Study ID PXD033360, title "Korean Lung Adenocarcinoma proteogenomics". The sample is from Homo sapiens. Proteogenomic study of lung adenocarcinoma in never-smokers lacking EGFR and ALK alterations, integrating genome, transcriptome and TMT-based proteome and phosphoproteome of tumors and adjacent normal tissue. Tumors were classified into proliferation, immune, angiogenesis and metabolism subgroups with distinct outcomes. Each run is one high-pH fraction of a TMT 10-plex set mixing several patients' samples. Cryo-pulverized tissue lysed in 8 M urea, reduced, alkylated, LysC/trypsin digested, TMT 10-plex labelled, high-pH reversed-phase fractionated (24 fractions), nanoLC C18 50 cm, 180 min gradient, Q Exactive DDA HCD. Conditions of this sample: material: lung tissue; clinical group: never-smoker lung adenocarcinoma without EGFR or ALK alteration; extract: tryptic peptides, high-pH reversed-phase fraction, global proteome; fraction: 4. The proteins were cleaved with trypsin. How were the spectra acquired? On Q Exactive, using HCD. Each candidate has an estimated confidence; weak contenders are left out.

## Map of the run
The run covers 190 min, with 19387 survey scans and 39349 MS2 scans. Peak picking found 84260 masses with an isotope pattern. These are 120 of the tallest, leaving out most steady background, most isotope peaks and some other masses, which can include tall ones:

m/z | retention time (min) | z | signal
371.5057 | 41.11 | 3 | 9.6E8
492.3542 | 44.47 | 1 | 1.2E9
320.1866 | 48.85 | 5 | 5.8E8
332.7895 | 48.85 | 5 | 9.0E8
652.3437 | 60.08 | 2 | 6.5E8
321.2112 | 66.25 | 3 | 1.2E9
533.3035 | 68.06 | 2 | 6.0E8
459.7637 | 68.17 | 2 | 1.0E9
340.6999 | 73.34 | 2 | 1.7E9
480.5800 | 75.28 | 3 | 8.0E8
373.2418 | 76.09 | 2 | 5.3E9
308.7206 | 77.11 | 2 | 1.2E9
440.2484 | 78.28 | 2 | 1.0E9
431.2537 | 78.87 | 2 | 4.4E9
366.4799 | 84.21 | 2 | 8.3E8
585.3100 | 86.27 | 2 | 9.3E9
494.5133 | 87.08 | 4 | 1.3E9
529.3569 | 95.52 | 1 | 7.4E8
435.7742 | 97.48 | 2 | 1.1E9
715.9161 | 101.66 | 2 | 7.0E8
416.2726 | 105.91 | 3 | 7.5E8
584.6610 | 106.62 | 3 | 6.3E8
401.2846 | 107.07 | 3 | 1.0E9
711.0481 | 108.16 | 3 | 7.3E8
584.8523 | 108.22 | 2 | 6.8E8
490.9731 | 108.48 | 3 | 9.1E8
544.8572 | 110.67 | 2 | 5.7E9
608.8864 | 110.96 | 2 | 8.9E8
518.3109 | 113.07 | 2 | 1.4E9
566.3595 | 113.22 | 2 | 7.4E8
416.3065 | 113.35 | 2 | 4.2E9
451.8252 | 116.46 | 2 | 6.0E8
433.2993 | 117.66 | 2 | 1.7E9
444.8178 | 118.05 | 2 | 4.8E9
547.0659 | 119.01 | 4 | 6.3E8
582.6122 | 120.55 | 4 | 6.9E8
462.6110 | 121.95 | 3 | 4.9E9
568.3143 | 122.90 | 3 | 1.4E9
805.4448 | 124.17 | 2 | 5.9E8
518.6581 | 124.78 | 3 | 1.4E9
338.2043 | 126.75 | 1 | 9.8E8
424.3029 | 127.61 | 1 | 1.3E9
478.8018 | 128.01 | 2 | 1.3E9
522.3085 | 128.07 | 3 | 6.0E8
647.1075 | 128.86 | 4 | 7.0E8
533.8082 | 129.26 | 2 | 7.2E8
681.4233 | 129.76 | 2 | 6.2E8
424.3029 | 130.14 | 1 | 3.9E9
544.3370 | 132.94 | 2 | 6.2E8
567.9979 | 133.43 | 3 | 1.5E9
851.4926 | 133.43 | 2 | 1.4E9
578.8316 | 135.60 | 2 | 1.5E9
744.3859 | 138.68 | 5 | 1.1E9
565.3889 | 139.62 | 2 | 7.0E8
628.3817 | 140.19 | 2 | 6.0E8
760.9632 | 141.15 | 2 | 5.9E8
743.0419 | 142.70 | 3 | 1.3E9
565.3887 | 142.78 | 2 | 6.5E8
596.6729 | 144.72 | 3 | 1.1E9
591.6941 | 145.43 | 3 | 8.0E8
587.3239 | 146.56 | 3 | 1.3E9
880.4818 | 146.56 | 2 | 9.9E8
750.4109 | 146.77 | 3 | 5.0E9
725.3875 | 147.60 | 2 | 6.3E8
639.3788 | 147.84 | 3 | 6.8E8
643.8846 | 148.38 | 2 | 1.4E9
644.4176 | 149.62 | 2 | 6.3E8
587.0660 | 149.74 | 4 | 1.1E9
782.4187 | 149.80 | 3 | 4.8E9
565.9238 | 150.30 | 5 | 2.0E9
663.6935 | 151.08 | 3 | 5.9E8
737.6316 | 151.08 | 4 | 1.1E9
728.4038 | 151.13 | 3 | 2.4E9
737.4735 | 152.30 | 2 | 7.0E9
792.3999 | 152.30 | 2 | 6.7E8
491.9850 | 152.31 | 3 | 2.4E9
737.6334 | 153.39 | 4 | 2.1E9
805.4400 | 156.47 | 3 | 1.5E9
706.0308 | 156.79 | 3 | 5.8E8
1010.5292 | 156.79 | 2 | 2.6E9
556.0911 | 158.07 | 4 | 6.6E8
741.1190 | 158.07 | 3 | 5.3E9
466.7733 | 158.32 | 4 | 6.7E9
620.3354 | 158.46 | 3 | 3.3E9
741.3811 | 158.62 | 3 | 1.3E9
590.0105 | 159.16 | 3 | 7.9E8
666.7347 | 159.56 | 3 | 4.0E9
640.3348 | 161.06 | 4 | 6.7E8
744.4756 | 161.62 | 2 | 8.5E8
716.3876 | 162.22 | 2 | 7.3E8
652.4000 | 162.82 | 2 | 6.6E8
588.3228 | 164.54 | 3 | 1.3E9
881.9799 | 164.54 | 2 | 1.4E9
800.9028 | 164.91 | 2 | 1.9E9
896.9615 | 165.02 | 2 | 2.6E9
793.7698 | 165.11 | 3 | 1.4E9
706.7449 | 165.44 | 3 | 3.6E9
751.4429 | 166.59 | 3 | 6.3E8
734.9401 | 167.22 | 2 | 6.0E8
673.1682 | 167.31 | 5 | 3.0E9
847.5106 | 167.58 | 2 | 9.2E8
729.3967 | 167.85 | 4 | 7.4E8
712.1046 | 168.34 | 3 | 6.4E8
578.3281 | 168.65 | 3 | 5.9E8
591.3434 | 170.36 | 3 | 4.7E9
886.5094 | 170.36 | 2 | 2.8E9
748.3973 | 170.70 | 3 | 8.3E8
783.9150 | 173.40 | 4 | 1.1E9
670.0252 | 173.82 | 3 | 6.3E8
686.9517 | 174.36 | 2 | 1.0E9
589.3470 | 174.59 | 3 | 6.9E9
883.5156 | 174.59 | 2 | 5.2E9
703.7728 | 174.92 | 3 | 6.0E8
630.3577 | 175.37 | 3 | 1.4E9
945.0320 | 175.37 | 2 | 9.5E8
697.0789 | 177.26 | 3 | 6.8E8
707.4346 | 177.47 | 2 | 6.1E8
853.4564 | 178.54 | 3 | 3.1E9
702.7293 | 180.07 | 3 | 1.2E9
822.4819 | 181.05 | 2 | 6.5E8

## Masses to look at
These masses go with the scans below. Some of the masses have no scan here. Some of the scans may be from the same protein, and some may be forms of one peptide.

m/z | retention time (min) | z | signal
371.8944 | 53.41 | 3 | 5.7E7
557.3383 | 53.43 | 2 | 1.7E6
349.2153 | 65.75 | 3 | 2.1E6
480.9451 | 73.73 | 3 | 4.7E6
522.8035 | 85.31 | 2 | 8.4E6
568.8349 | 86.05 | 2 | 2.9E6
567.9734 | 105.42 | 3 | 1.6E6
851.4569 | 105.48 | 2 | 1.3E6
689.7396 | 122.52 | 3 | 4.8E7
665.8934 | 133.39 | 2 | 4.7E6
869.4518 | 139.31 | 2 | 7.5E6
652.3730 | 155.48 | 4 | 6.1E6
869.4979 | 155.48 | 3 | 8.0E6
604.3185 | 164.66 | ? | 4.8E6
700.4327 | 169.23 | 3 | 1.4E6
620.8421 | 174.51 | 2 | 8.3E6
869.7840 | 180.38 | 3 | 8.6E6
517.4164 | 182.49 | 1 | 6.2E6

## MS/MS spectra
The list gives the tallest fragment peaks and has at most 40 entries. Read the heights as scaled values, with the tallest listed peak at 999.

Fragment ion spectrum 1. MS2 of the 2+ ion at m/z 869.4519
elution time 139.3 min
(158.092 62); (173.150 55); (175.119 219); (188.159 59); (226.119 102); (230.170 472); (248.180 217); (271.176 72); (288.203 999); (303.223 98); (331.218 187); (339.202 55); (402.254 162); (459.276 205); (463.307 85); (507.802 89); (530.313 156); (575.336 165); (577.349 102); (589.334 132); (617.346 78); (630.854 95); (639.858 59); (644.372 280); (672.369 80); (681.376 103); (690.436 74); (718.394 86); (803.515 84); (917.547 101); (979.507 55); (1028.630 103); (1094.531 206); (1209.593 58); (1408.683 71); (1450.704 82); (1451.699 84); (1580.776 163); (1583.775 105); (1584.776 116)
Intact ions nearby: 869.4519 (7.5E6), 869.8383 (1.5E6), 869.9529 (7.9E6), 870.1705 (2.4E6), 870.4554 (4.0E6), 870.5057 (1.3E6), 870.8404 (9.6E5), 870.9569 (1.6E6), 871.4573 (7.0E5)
Match: (tmt)-TAQSTFNDLQDLR - 0.99
From: Ras-related protein Rap-1A (RAP1A, P62834) (or a close relative)
Fragment ions: y1 +R at 175.119, y2 +L at 288.203, y5 +LQD at 644.372, b1 +(tmt)-T at 331.218, b2 +A at 402.254, b3 +Q at 530.313, b4 +S at 617.346, b5 +T at 718.394, b7 +FN at 979.507, b8 +D at 1094.531, b11 +LQD at 1450.704, y1-NH3 at 158.092, y2-NH3 at 271.176, a1 at 303.223, tag ion at 230.170, b11 isotope at 1451.699

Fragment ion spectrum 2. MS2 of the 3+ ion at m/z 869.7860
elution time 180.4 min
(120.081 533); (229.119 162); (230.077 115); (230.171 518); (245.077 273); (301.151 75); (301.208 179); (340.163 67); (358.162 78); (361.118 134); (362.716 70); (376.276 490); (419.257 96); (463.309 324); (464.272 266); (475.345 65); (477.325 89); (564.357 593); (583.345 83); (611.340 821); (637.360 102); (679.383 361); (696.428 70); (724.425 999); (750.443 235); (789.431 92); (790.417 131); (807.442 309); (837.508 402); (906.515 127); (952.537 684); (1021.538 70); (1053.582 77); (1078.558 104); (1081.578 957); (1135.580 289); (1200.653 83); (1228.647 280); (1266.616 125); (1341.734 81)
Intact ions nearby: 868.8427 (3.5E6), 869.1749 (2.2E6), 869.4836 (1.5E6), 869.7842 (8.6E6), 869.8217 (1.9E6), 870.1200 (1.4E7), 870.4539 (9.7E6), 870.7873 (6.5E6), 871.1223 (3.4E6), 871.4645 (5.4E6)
Match: (tmt)-AYFILDEFLMGGDVQDTSK(tmt) - 0.99
From: AP-1 complex subunit sigma-1A (AP1S1, P61966)
Fragment ions: y1 +K(tmt) at 376.276, y2 +S at 463.309, y3 +T at 564.357, y4 +D at 679.383, y5 +Q at 807.442, y6 +V at 906.515, y7 +D at 1021.538, y8 +G at 1078.558, y9 +G at 1135.580, y10 +M at 1266.616, b1 +(tmt)-A at 301.208, b2 +Y at 464.272, b3 +F at 611.340, b4 +I at 724.425, b5 +L at 837.508, b6 +D at 952.537, b7 +E at 1081.578, b8 +F at 1228.647, b9 +L at 1341.734, y5-H2O at 789.431, y5-NH3 at 790.417, a3 at 583.345, a4 at 696.428, a7 at 1053.582, a8 at 1200.653, int. LD at 229.119, int. GGD at 230.077, int. DE at 245.077, int. LDE at 358.162, int. MGGD at 361.118, immonium F at 120.081, tag ion at 230.171

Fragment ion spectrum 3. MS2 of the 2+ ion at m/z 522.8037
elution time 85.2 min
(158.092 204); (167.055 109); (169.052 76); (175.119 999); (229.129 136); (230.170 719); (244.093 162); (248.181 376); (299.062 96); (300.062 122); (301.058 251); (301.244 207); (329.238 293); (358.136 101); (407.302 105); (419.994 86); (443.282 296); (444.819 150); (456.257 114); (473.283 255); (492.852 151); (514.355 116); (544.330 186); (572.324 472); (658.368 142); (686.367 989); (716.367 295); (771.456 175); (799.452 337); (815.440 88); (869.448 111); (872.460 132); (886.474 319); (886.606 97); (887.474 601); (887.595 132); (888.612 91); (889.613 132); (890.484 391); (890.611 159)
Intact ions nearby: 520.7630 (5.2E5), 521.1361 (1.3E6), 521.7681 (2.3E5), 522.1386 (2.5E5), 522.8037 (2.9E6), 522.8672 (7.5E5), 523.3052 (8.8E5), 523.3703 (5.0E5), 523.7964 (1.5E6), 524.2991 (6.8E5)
Match: (tmt)-VNENLAR - 0.99
From: Microtubule nucleation factor SSNA1 (SSNA1, O43805)
Fragment ions: y1 +R at 175.119, y4 +NLA at 473.283, y6 +NE at 716.367, b1 +(tmt)-V at 329.238, b2 +N at 443.282, b3 +E at 572.324, b4 +N at 686.367, b5 +L at 799.452, y1-NH3 at 158.092, y2-NH3 at 229.129, y4-NH3 at 456.257, a1 at 301.244, a3 at 544.330, a4 at 658.368, a5 at 771.456, int. NE at 244.093, int. NEN at 358.136, tag ion at 230.170

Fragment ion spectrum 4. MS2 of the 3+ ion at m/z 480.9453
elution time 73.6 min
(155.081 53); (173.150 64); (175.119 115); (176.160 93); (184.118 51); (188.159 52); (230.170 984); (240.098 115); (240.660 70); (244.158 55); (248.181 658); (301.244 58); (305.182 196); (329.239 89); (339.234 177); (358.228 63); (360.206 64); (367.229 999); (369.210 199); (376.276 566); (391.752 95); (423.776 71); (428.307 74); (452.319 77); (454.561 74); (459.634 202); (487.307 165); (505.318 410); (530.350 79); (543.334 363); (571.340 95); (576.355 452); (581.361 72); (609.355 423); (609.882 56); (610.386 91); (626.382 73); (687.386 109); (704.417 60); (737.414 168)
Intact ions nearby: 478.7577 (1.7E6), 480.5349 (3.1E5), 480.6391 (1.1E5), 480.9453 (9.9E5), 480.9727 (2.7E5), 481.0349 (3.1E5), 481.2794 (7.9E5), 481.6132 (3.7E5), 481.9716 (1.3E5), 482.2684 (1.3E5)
Match: (tmt)-HLEQQAEK(tmt) - 0.99
From: GRB10-interacting GYF protein 2 (GIGYF2, Q6Y7W6)
Fragment ions: y1 +K(tmt) at 376.276, y2 +E at 505.318, y3 +A at 576.355, y4 +Q at 704.417, b1 +(tmt)-H at 367.229, b1++ at 184.118, b2++ +L at 240.660, b3 +E at 609.355, b3++ at 305.182, b4 +Q at 737.414, b4++ at 369.210, y2-H2O at 487.307, y2-H2O++ at 244.158, y4-NH3 at 687.386, b4-H2O++ at 360.206, a1 at 339.234, a2 at 452.319, a3 at 581.361, tag ion at 230.170

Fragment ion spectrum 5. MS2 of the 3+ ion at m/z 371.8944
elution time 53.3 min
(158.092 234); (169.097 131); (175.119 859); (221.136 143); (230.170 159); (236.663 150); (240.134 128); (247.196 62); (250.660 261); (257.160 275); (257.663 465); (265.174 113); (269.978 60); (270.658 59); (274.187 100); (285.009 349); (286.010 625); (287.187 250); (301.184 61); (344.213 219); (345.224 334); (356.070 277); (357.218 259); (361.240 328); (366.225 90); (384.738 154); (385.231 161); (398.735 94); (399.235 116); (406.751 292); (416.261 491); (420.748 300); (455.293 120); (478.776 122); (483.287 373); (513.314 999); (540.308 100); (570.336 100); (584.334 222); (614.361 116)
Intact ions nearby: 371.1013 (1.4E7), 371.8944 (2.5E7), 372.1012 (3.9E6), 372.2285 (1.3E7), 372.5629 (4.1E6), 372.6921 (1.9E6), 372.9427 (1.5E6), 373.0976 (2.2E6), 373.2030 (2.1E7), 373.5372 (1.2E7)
Match: (tmt)-NRTPAAVR - 0.99
From: Acidic leucine-rich nuclear phosphoprotein 32 family member B (ANP32B, Q92688)
Fragment ions: y1 +R at 175.119, y2 +V at 274.187, y3 +A at 345.224, y4 +A at 416.261, y5 +P at 513.314, y5++ at 257.160, y6 +T at 614.361, b1 +(tmt)-N at 344.213, b2++ +R at 250.660, b3++ +T at 301.184, b5++ +PA at 385.231, b6++ +A at 420.748, y1-NH3 at 158.092, y4-NH3 at 399.235, b2-NH3 at 483.287, b3-NH3 at 584.334, int. PA at 169.097, int. PAA at 240.134, tag ion at 230.170

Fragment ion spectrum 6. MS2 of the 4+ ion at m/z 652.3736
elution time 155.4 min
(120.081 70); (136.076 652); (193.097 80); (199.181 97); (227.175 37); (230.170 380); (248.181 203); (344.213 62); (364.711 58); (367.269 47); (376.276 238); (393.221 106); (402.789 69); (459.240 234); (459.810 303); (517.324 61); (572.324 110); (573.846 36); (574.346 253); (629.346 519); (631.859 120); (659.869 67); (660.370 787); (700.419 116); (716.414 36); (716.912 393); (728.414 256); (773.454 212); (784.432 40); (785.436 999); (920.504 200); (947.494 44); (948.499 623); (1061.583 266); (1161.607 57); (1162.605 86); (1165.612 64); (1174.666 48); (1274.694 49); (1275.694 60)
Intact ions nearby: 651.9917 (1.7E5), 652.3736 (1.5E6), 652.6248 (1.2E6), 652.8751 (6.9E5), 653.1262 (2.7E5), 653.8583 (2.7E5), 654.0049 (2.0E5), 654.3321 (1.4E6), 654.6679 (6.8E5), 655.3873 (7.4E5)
Match: (tmt)-NDLGVGYLLIGDNDNAK(tmt)K(tmt) - 0.99
From: Aspartyl/asparaginyl beta-hydroxylase (ASPH, Q12797)
Fragment ions: y1 +K(tmt) at 376.276, y2++ +K(tmt) at 367.269, y3++ +A at 402.789, y4++ +N at 459.810, y5++ +D at 517.324, y6++ +N at 574.346, y7++ +D at 631.859, y8++ +G at 660.370, y9++ +I at 716.912, y10++ +L at 773.454, b1 +(tmt)-N at 344.213, b2 +D at 459.240, b3 +L at 572.324, b4 +G at 629.346, b5 +V at 728.414, b6 +G at 785.436, b7 +Y at 948.499, b8 +L at 1061.583, b9 +L at 1174.666, a5 at 700.419, a7 at 920.504, int. LL-CO at 199.181, int. LL at 227.175, immonium Y at 136.076, tag ion at 230.170

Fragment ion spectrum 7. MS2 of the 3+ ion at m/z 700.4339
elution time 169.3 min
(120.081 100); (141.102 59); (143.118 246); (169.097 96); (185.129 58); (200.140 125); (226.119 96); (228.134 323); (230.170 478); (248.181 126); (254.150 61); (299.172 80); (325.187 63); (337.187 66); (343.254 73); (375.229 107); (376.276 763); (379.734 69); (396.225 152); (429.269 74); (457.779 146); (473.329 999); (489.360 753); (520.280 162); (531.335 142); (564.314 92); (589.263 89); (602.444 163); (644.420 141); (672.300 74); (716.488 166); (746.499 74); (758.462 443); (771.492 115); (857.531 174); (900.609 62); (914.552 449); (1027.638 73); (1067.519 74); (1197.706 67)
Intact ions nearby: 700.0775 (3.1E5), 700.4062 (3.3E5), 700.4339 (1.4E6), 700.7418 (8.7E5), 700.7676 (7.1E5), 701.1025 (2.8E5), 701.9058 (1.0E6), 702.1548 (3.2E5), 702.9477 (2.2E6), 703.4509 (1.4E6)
Match: (tmt)-LSTINVGLTSIANLPK(tmt) - 0.99
From: Acidic leucine-rich nuclear phosphoprotein 32 family member A (ANP32A, P39687)
Fragment ions: y1 +K(tmt) at 376.276, y2 +P at 473.329, y5 +ANL at 771.492, b1 +(tmt)-L at 343.254, b3 +ST at 531.335, b4 +I at 644.420, b5 +N at 758.462, b6 +V at 857.531, b7 +G at 914.552, b8 +L at 1027.638, b10-H2O at 1197.706, int. IA at 185.129, int. IN-CO at 200.140, int. IN at 228.134, int. IAN at 299.172, int. NLP at 325.187, int. ANLP at 396.225, tag ion at 230.170

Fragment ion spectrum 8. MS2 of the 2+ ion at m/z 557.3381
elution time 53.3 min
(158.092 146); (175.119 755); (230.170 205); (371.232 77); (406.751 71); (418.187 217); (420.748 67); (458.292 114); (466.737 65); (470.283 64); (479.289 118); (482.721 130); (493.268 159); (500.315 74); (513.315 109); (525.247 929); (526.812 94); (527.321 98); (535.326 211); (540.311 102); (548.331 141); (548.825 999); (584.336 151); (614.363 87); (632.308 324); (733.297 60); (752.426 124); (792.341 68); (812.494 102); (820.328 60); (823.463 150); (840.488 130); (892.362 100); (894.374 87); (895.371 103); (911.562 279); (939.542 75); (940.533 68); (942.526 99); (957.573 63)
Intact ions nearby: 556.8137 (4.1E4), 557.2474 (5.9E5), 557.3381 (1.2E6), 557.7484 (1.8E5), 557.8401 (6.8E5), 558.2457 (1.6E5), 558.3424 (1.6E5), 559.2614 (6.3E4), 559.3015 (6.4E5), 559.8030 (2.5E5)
Same neutral mass as scan 5, at another charge and at about the same time. The peaks in common include that scan's b6++, y1, y5 and y6.
Match: (tmt)-NRTPAAVR - 0.95
From: Acidic leucine-rich nuclear phosphoprotein 32 family member B (ANP32B, Q92688)
Fragment ions: y1 +R at 175.119, y5 at 513.315, y6 +T at 614.363, b2 +(tmt)-NR at 500.315, b6 at 840.488, b6++ at 420.748, b7++ +V at 470.283, y1-NH3 at 158.092, b3-NH3 at 584.336, b5-NH3 at 752.426, b6-NH3 at 823.463, a6 at 812.494, p-H2O++ at 548.331, p-NH3++ at 548.825, tag ion at 230.170

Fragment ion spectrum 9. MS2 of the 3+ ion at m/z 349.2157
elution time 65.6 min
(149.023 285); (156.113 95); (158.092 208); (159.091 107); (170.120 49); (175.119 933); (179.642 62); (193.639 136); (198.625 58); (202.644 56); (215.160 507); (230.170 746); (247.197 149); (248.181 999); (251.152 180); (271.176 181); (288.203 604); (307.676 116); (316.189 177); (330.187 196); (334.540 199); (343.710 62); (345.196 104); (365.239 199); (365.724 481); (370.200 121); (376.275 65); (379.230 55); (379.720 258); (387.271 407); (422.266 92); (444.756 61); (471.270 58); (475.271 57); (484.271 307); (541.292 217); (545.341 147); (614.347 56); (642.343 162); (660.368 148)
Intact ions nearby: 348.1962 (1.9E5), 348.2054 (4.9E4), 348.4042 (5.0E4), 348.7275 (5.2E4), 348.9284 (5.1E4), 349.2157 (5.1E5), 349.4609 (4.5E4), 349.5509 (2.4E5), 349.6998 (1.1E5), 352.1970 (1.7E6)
Match: (tmt)-RDGTVLR - 0.99
From: Myelin-associated glycoprotein (MAG, P20916) (or a close relative)
Fragment ions: y1 +R at 175.119, y2 +L at 288.203, y3 +V at 387.271, y5 +GT at 545.341, y6 +D at 660.368, b1++ +(tmt)-R at 193.639, b2++ +D at 251.152, b4++ +GT at 330.187, b5++ +V at 379.720, y1-NH3 at 158.092, y2-NH3 at 271.176, b2-NH3 at 484.271, b3-NH3 at 541.292, b4-NH3 at 642.343, tag ion at 230.170

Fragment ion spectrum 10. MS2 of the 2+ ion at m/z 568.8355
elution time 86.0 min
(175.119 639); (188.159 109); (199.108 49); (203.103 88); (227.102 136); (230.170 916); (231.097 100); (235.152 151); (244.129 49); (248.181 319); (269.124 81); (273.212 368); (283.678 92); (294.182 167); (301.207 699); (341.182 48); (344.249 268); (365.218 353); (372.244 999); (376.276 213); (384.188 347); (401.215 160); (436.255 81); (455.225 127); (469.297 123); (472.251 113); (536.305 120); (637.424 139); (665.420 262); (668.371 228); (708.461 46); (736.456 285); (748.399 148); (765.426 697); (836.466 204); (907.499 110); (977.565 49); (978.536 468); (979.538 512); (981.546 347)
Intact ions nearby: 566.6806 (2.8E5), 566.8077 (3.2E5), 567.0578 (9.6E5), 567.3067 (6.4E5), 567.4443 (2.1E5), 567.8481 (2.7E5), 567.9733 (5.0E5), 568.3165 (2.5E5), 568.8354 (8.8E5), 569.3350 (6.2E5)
Match: (tmt)-AAPPVAPER - 0.99
From: Reticulon-4 (RTN4, Q9NQC3)
Fragment ions: y1 +R at 175.119, y3 +PE at 401.215, y4 +A at 472.251, y6 +PV at 668.371, y7 +P at 765.426, y8 +A at 836.466, b1 +(tmt)-A at 301.207, b2 +A at 372.244, b3 +P at 469.297, b5 +PV at 665.420, b6 +A at 736.456, y3-NH3 at 384.188, y4-NH3 at 455.225, y7-NH3 at 748.399, a1 at 273.212, a2 at 344.249, a5 at 637.424, a6 at 708.461, int. PE-CO at 199.108, int. PE at 227.102, int. PPV at 294.182, int. APPV at 365.218, tag ion at 230.170

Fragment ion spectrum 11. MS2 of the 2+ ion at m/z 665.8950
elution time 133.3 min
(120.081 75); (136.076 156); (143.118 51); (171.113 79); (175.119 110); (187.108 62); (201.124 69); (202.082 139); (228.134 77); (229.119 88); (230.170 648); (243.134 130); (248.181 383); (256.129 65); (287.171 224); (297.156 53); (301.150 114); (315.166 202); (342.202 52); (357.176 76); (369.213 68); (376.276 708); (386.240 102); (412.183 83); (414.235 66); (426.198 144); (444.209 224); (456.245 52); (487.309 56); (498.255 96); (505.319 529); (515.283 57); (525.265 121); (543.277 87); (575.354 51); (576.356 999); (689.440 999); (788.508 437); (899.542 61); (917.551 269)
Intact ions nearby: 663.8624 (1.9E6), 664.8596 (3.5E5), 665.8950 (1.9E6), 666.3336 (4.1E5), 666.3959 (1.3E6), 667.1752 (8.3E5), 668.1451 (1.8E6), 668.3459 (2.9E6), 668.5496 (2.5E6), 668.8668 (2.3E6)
Match: VSGGLEVLAEK(tmt) - 0.99
From: Acidic leucine-rich nuclear phosphoprotein 32 family member A (ANP32A, P39687) (or a close relative)
Fragment ions: y1 +K(tmt) at 376.276, y2 +E at 505.319, y3 +A at 576.356, y4 +L at 689.440, y5 +V at 788.508, y6 +E at 917.551, b2 +VS at 187.108, b4 +GG at 301.150, b5 +L at 414.235, b6 +E at 543.277, y2-H2O at 487.309, y5-NH3++ at 386.240, y6-H2O at 899.542, b6-H2O at 525.265, a6 at 515.283, int. GL-CO at 143.118, int. GL at 171.113, int. EV-CO at 201.124, int. SGG at 202.082, int. GGL at 228.134, int. EV at 229.119, int. LE at 243.134, int. SGGL at 315.166, int. LEV at 342.202, int. GGLE at 357.176, tag ion at 230.170

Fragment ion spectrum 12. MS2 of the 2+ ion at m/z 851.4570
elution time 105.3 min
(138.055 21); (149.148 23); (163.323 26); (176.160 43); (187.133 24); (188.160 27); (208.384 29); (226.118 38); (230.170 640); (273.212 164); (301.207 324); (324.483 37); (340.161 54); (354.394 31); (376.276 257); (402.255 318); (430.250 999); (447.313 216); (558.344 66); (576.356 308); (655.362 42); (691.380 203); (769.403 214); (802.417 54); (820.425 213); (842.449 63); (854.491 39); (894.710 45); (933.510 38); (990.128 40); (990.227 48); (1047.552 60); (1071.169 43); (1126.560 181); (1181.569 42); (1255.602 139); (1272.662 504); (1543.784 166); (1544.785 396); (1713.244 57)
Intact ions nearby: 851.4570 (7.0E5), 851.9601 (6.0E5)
Match: (tmt)-AEPQNIEDEAK(tmt) - 0.99
From: Aspartyl/asparaginyl beta-hydroxylase (ASPH, Q12797)
Fragment ions: y1 +K(tmt) at 376.276, y2 +A at 447.313, y3 +E at 576.356, y4 +D at 691.380, y5 +E at 820.425, y6 +I at 933.510, y7 +N at 1047.552, y9 +PQ at 1272.662, b1 +(tmt)-A at 301.207, b2 +E at 430.250, b4 +PQ at 655.362, b5 +N at 769.403, b8 +IED at 1126.560, b9 +E at 1255.602, y3-H2O at 558.344, y5-H2O at 802.417, a1 at 273.212, a2 at 402.255, p-H2O++ at 842.449, int. PQ at 226.118, int. PQN at 340.161, tag ion at 230.170

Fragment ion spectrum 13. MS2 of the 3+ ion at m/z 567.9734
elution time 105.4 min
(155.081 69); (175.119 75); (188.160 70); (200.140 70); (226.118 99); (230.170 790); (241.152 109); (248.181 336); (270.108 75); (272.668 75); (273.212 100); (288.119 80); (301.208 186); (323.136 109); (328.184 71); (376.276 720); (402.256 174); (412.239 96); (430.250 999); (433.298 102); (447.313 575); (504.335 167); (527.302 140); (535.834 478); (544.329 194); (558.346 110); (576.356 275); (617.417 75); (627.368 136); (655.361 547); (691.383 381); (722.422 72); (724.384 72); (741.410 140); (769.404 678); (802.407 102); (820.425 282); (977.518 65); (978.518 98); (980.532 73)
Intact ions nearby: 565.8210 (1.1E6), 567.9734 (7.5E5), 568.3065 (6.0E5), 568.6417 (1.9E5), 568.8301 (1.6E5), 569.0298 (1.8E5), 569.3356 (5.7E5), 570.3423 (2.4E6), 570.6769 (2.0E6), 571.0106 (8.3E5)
Same neutral mass as scan 12, in a different charge state and at about the same time. Recurring here: that scan's b2, b4, b5, y1, y2, y3, y4 and y5.
Match: (tmt)-AEPQNIEDEAK(tmt) - 0.99
From: Aspartyl/asparaginyl beta-hydroxylase (ASPH, Q12797)
Fragment ions: y1 +K(tmt) at 376.276, y2 +A at 447.313, y3 +E at 576.356, y4 +D at 691.383, y5 +E at 820.425, b1 +(tmt)-A at 301.208, b2 +E at 430.250, b3 +P at 527.302, b4 +Q at 655.361, b5 +N at 769.404, y3-H2O at 558.346, y5-H2O at 802.407, b2-H2O at 412.239, a1 at 273.212, a2 at 402.256, a4 at 627.368, a5 at 741.410, int. PQ at 226.118, tag ion at 230.170

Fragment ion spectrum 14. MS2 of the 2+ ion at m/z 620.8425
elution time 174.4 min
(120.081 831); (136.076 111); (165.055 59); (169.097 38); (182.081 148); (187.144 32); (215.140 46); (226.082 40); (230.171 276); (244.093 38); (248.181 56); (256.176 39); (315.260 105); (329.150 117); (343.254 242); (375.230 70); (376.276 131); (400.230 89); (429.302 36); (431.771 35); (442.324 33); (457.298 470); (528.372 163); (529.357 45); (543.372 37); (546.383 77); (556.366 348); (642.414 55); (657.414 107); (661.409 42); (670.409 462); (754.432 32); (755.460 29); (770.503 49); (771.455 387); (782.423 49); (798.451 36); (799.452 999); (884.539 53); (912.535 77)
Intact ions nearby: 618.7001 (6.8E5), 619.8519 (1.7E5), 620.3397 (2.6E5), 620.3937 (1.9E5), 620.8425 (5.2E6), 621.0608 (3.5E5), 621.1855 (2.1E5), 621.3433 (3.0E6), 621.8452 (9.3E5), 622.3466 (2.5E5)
Match: (tmt)-INVNEIFY - 0.99
From: Ras-related protein Rap-1A (RAP1A, P62834) (or a close relative)
Fragment ions: y1 +Y at 182.081, y2 +F at 329.150, b1 +(tmt)-I at 343.254, b2 +N at 457.298, b3 +V at 556.366, b4 +N at 670.409, b5 +E at 799.452, b6 +I at 912.535, b5-NH3 at 782.423, a1 at 315.260, a2 at 429.302, a3 at 528.372, a4 at 642.414, a5 at 771.455, a6 at 884.539, int. NE-H2O at 226.082, int. NE at 244.093, immonium F at 120.081, immonium Y at 136.076, tag ion at 230.171

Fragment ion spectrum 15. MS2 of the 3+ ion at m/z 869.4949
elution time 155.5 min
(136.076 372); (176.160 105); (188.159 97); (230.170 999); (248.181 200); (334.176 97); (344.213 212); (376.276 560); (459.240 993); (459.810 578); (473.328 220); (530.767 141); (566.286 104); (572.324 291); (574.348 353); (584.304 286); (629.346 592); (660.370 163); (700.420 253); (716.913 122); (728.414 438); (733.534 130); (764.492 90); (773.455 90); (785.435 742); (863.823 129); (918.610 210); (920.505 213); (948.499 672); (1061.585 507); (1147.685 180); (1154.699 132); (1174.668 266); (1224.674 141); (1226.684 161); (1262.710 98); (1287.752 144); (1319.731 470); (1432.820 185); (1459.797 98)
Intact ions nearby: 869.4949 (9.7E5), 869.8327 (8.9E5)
Same neutral mass as scan 6, at another charge and at about the same time. Shared peaks include scan 6's b8, b9, y1, y4++, y6++, y8++, y9++ and y10++.
Match: (tmt)-NDLGVGYLLIGDNDNAK(tmt)K(tmt) - 0.99
From: Aspartyl/asparaginyl beta-hydroxylase (ASPH, Q12797)
Fragment ions: y1 +K(tmt) at 376.276, y2 +K(tmt) at 733.534, y4 +NA at 918.610, y4++ at 459.810, y6 +ND at 1147.685, y6++ at 574.348, y7 +D at 1262.710, y8 +G at 1319.731, y8++ at 660.370, y9 +I at 1432.820, y9++ at 716.913, y10++ +L at 773.455, b1 +(tmt)-N at 344.213, b2 +D at 459.240, b3 +L at 572.324, b4 +G at 629.346, b5 +V at 728.414, b6 +G at 785.435, b7 +Y at 948.499, b8 +L at 1061.585, b9 +L at 1174.668, b10 +I at 1287.752, b12 +GD at 1459.797, a5 at 700.420, a7 at 920.505, p-NH3+++ at 863.823, int. GYL at 334.176, immonium Y at 136.076, tag ion at 230.170

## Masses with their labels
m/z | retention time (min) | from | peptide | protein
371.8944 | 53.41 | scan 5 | (tmt)-NRTPAAVR | ANP32B
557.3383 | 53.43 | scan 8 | (tmt)-NRTPAAVR | ANP32B
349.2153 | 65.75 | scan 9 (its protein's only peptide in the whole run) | (tmt)-RDGTVLR | MAG (or a close relative) (rests on one peptide)
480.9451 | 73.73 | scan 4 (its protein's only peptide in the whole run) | (tmt)-HLEQQAEK(tmt) | GIGYF2 (rests on one peptide)
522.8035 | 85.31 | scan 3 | (tmt)-VNENLAR | SSNA1
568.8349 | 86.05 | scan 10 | (tmt)-AAPPVAPER | RTN4
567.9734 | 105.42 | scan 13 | (tmt)-AEPQNIEDEAK(tmt) | ASPH
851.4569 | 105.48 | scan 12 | (tmt)-AEPQNIEDEAK(tmt) | ASPH
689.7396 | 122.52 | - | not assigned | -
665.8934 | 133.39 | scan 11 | VSGGLEVLAEK(tmt) | ANP32A (or a close relative)
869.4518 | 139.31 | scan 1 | (tmt)-TAQSTFNDLQDLR | RAP1A (or a close relative)
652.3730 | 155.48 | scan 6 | (tmt)-NDLGVGYLLIGDNDNAK(tmt)K(tmt) | ASPH
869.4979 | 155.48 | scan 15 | (tmt)-NDLGVGYLLIGDNDNAK(tmt)K(tmt) | ASPH
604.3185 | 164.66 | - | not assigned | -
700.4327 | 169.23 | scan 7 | (tmt)-LSTINVGLTSIANLPK(tmt) | ANP32A
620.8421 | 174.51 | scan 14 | (tmt)-INVNEIFY | RAP1A (or a close relative)
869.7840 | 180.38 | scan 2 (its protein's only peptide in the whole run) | (tmt)-AYFILDEFLMGGDVQDTSK(tmt) | AP1S1 (rests on one peptide)
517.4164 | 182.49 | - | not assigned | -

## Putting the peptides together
- Scans 1 and 14: 2 peptides of Ras-related protein Rap-1A (RAP1A, P62834). These scans cover residues 85-97 and 152-159 of its 184 residues. Each could also come from a close relative.
- Scans 6, 12, 13 and 15: 2 peptides of Aspartyl/asparaginyl beta-hydroxylase (ASPH, Q12797). These scans cover residues 138-148 and 458-475 of its 758 residues.
- Scans 7 and 11: 2 peptides of Acidic leucine-rich nuclear phosphoprotein 32 family member A (ANP32A, P39687). These scans cover residues 47-62 and 76-86 of its 249 residues. 1 of the peptides could also come from a close relative.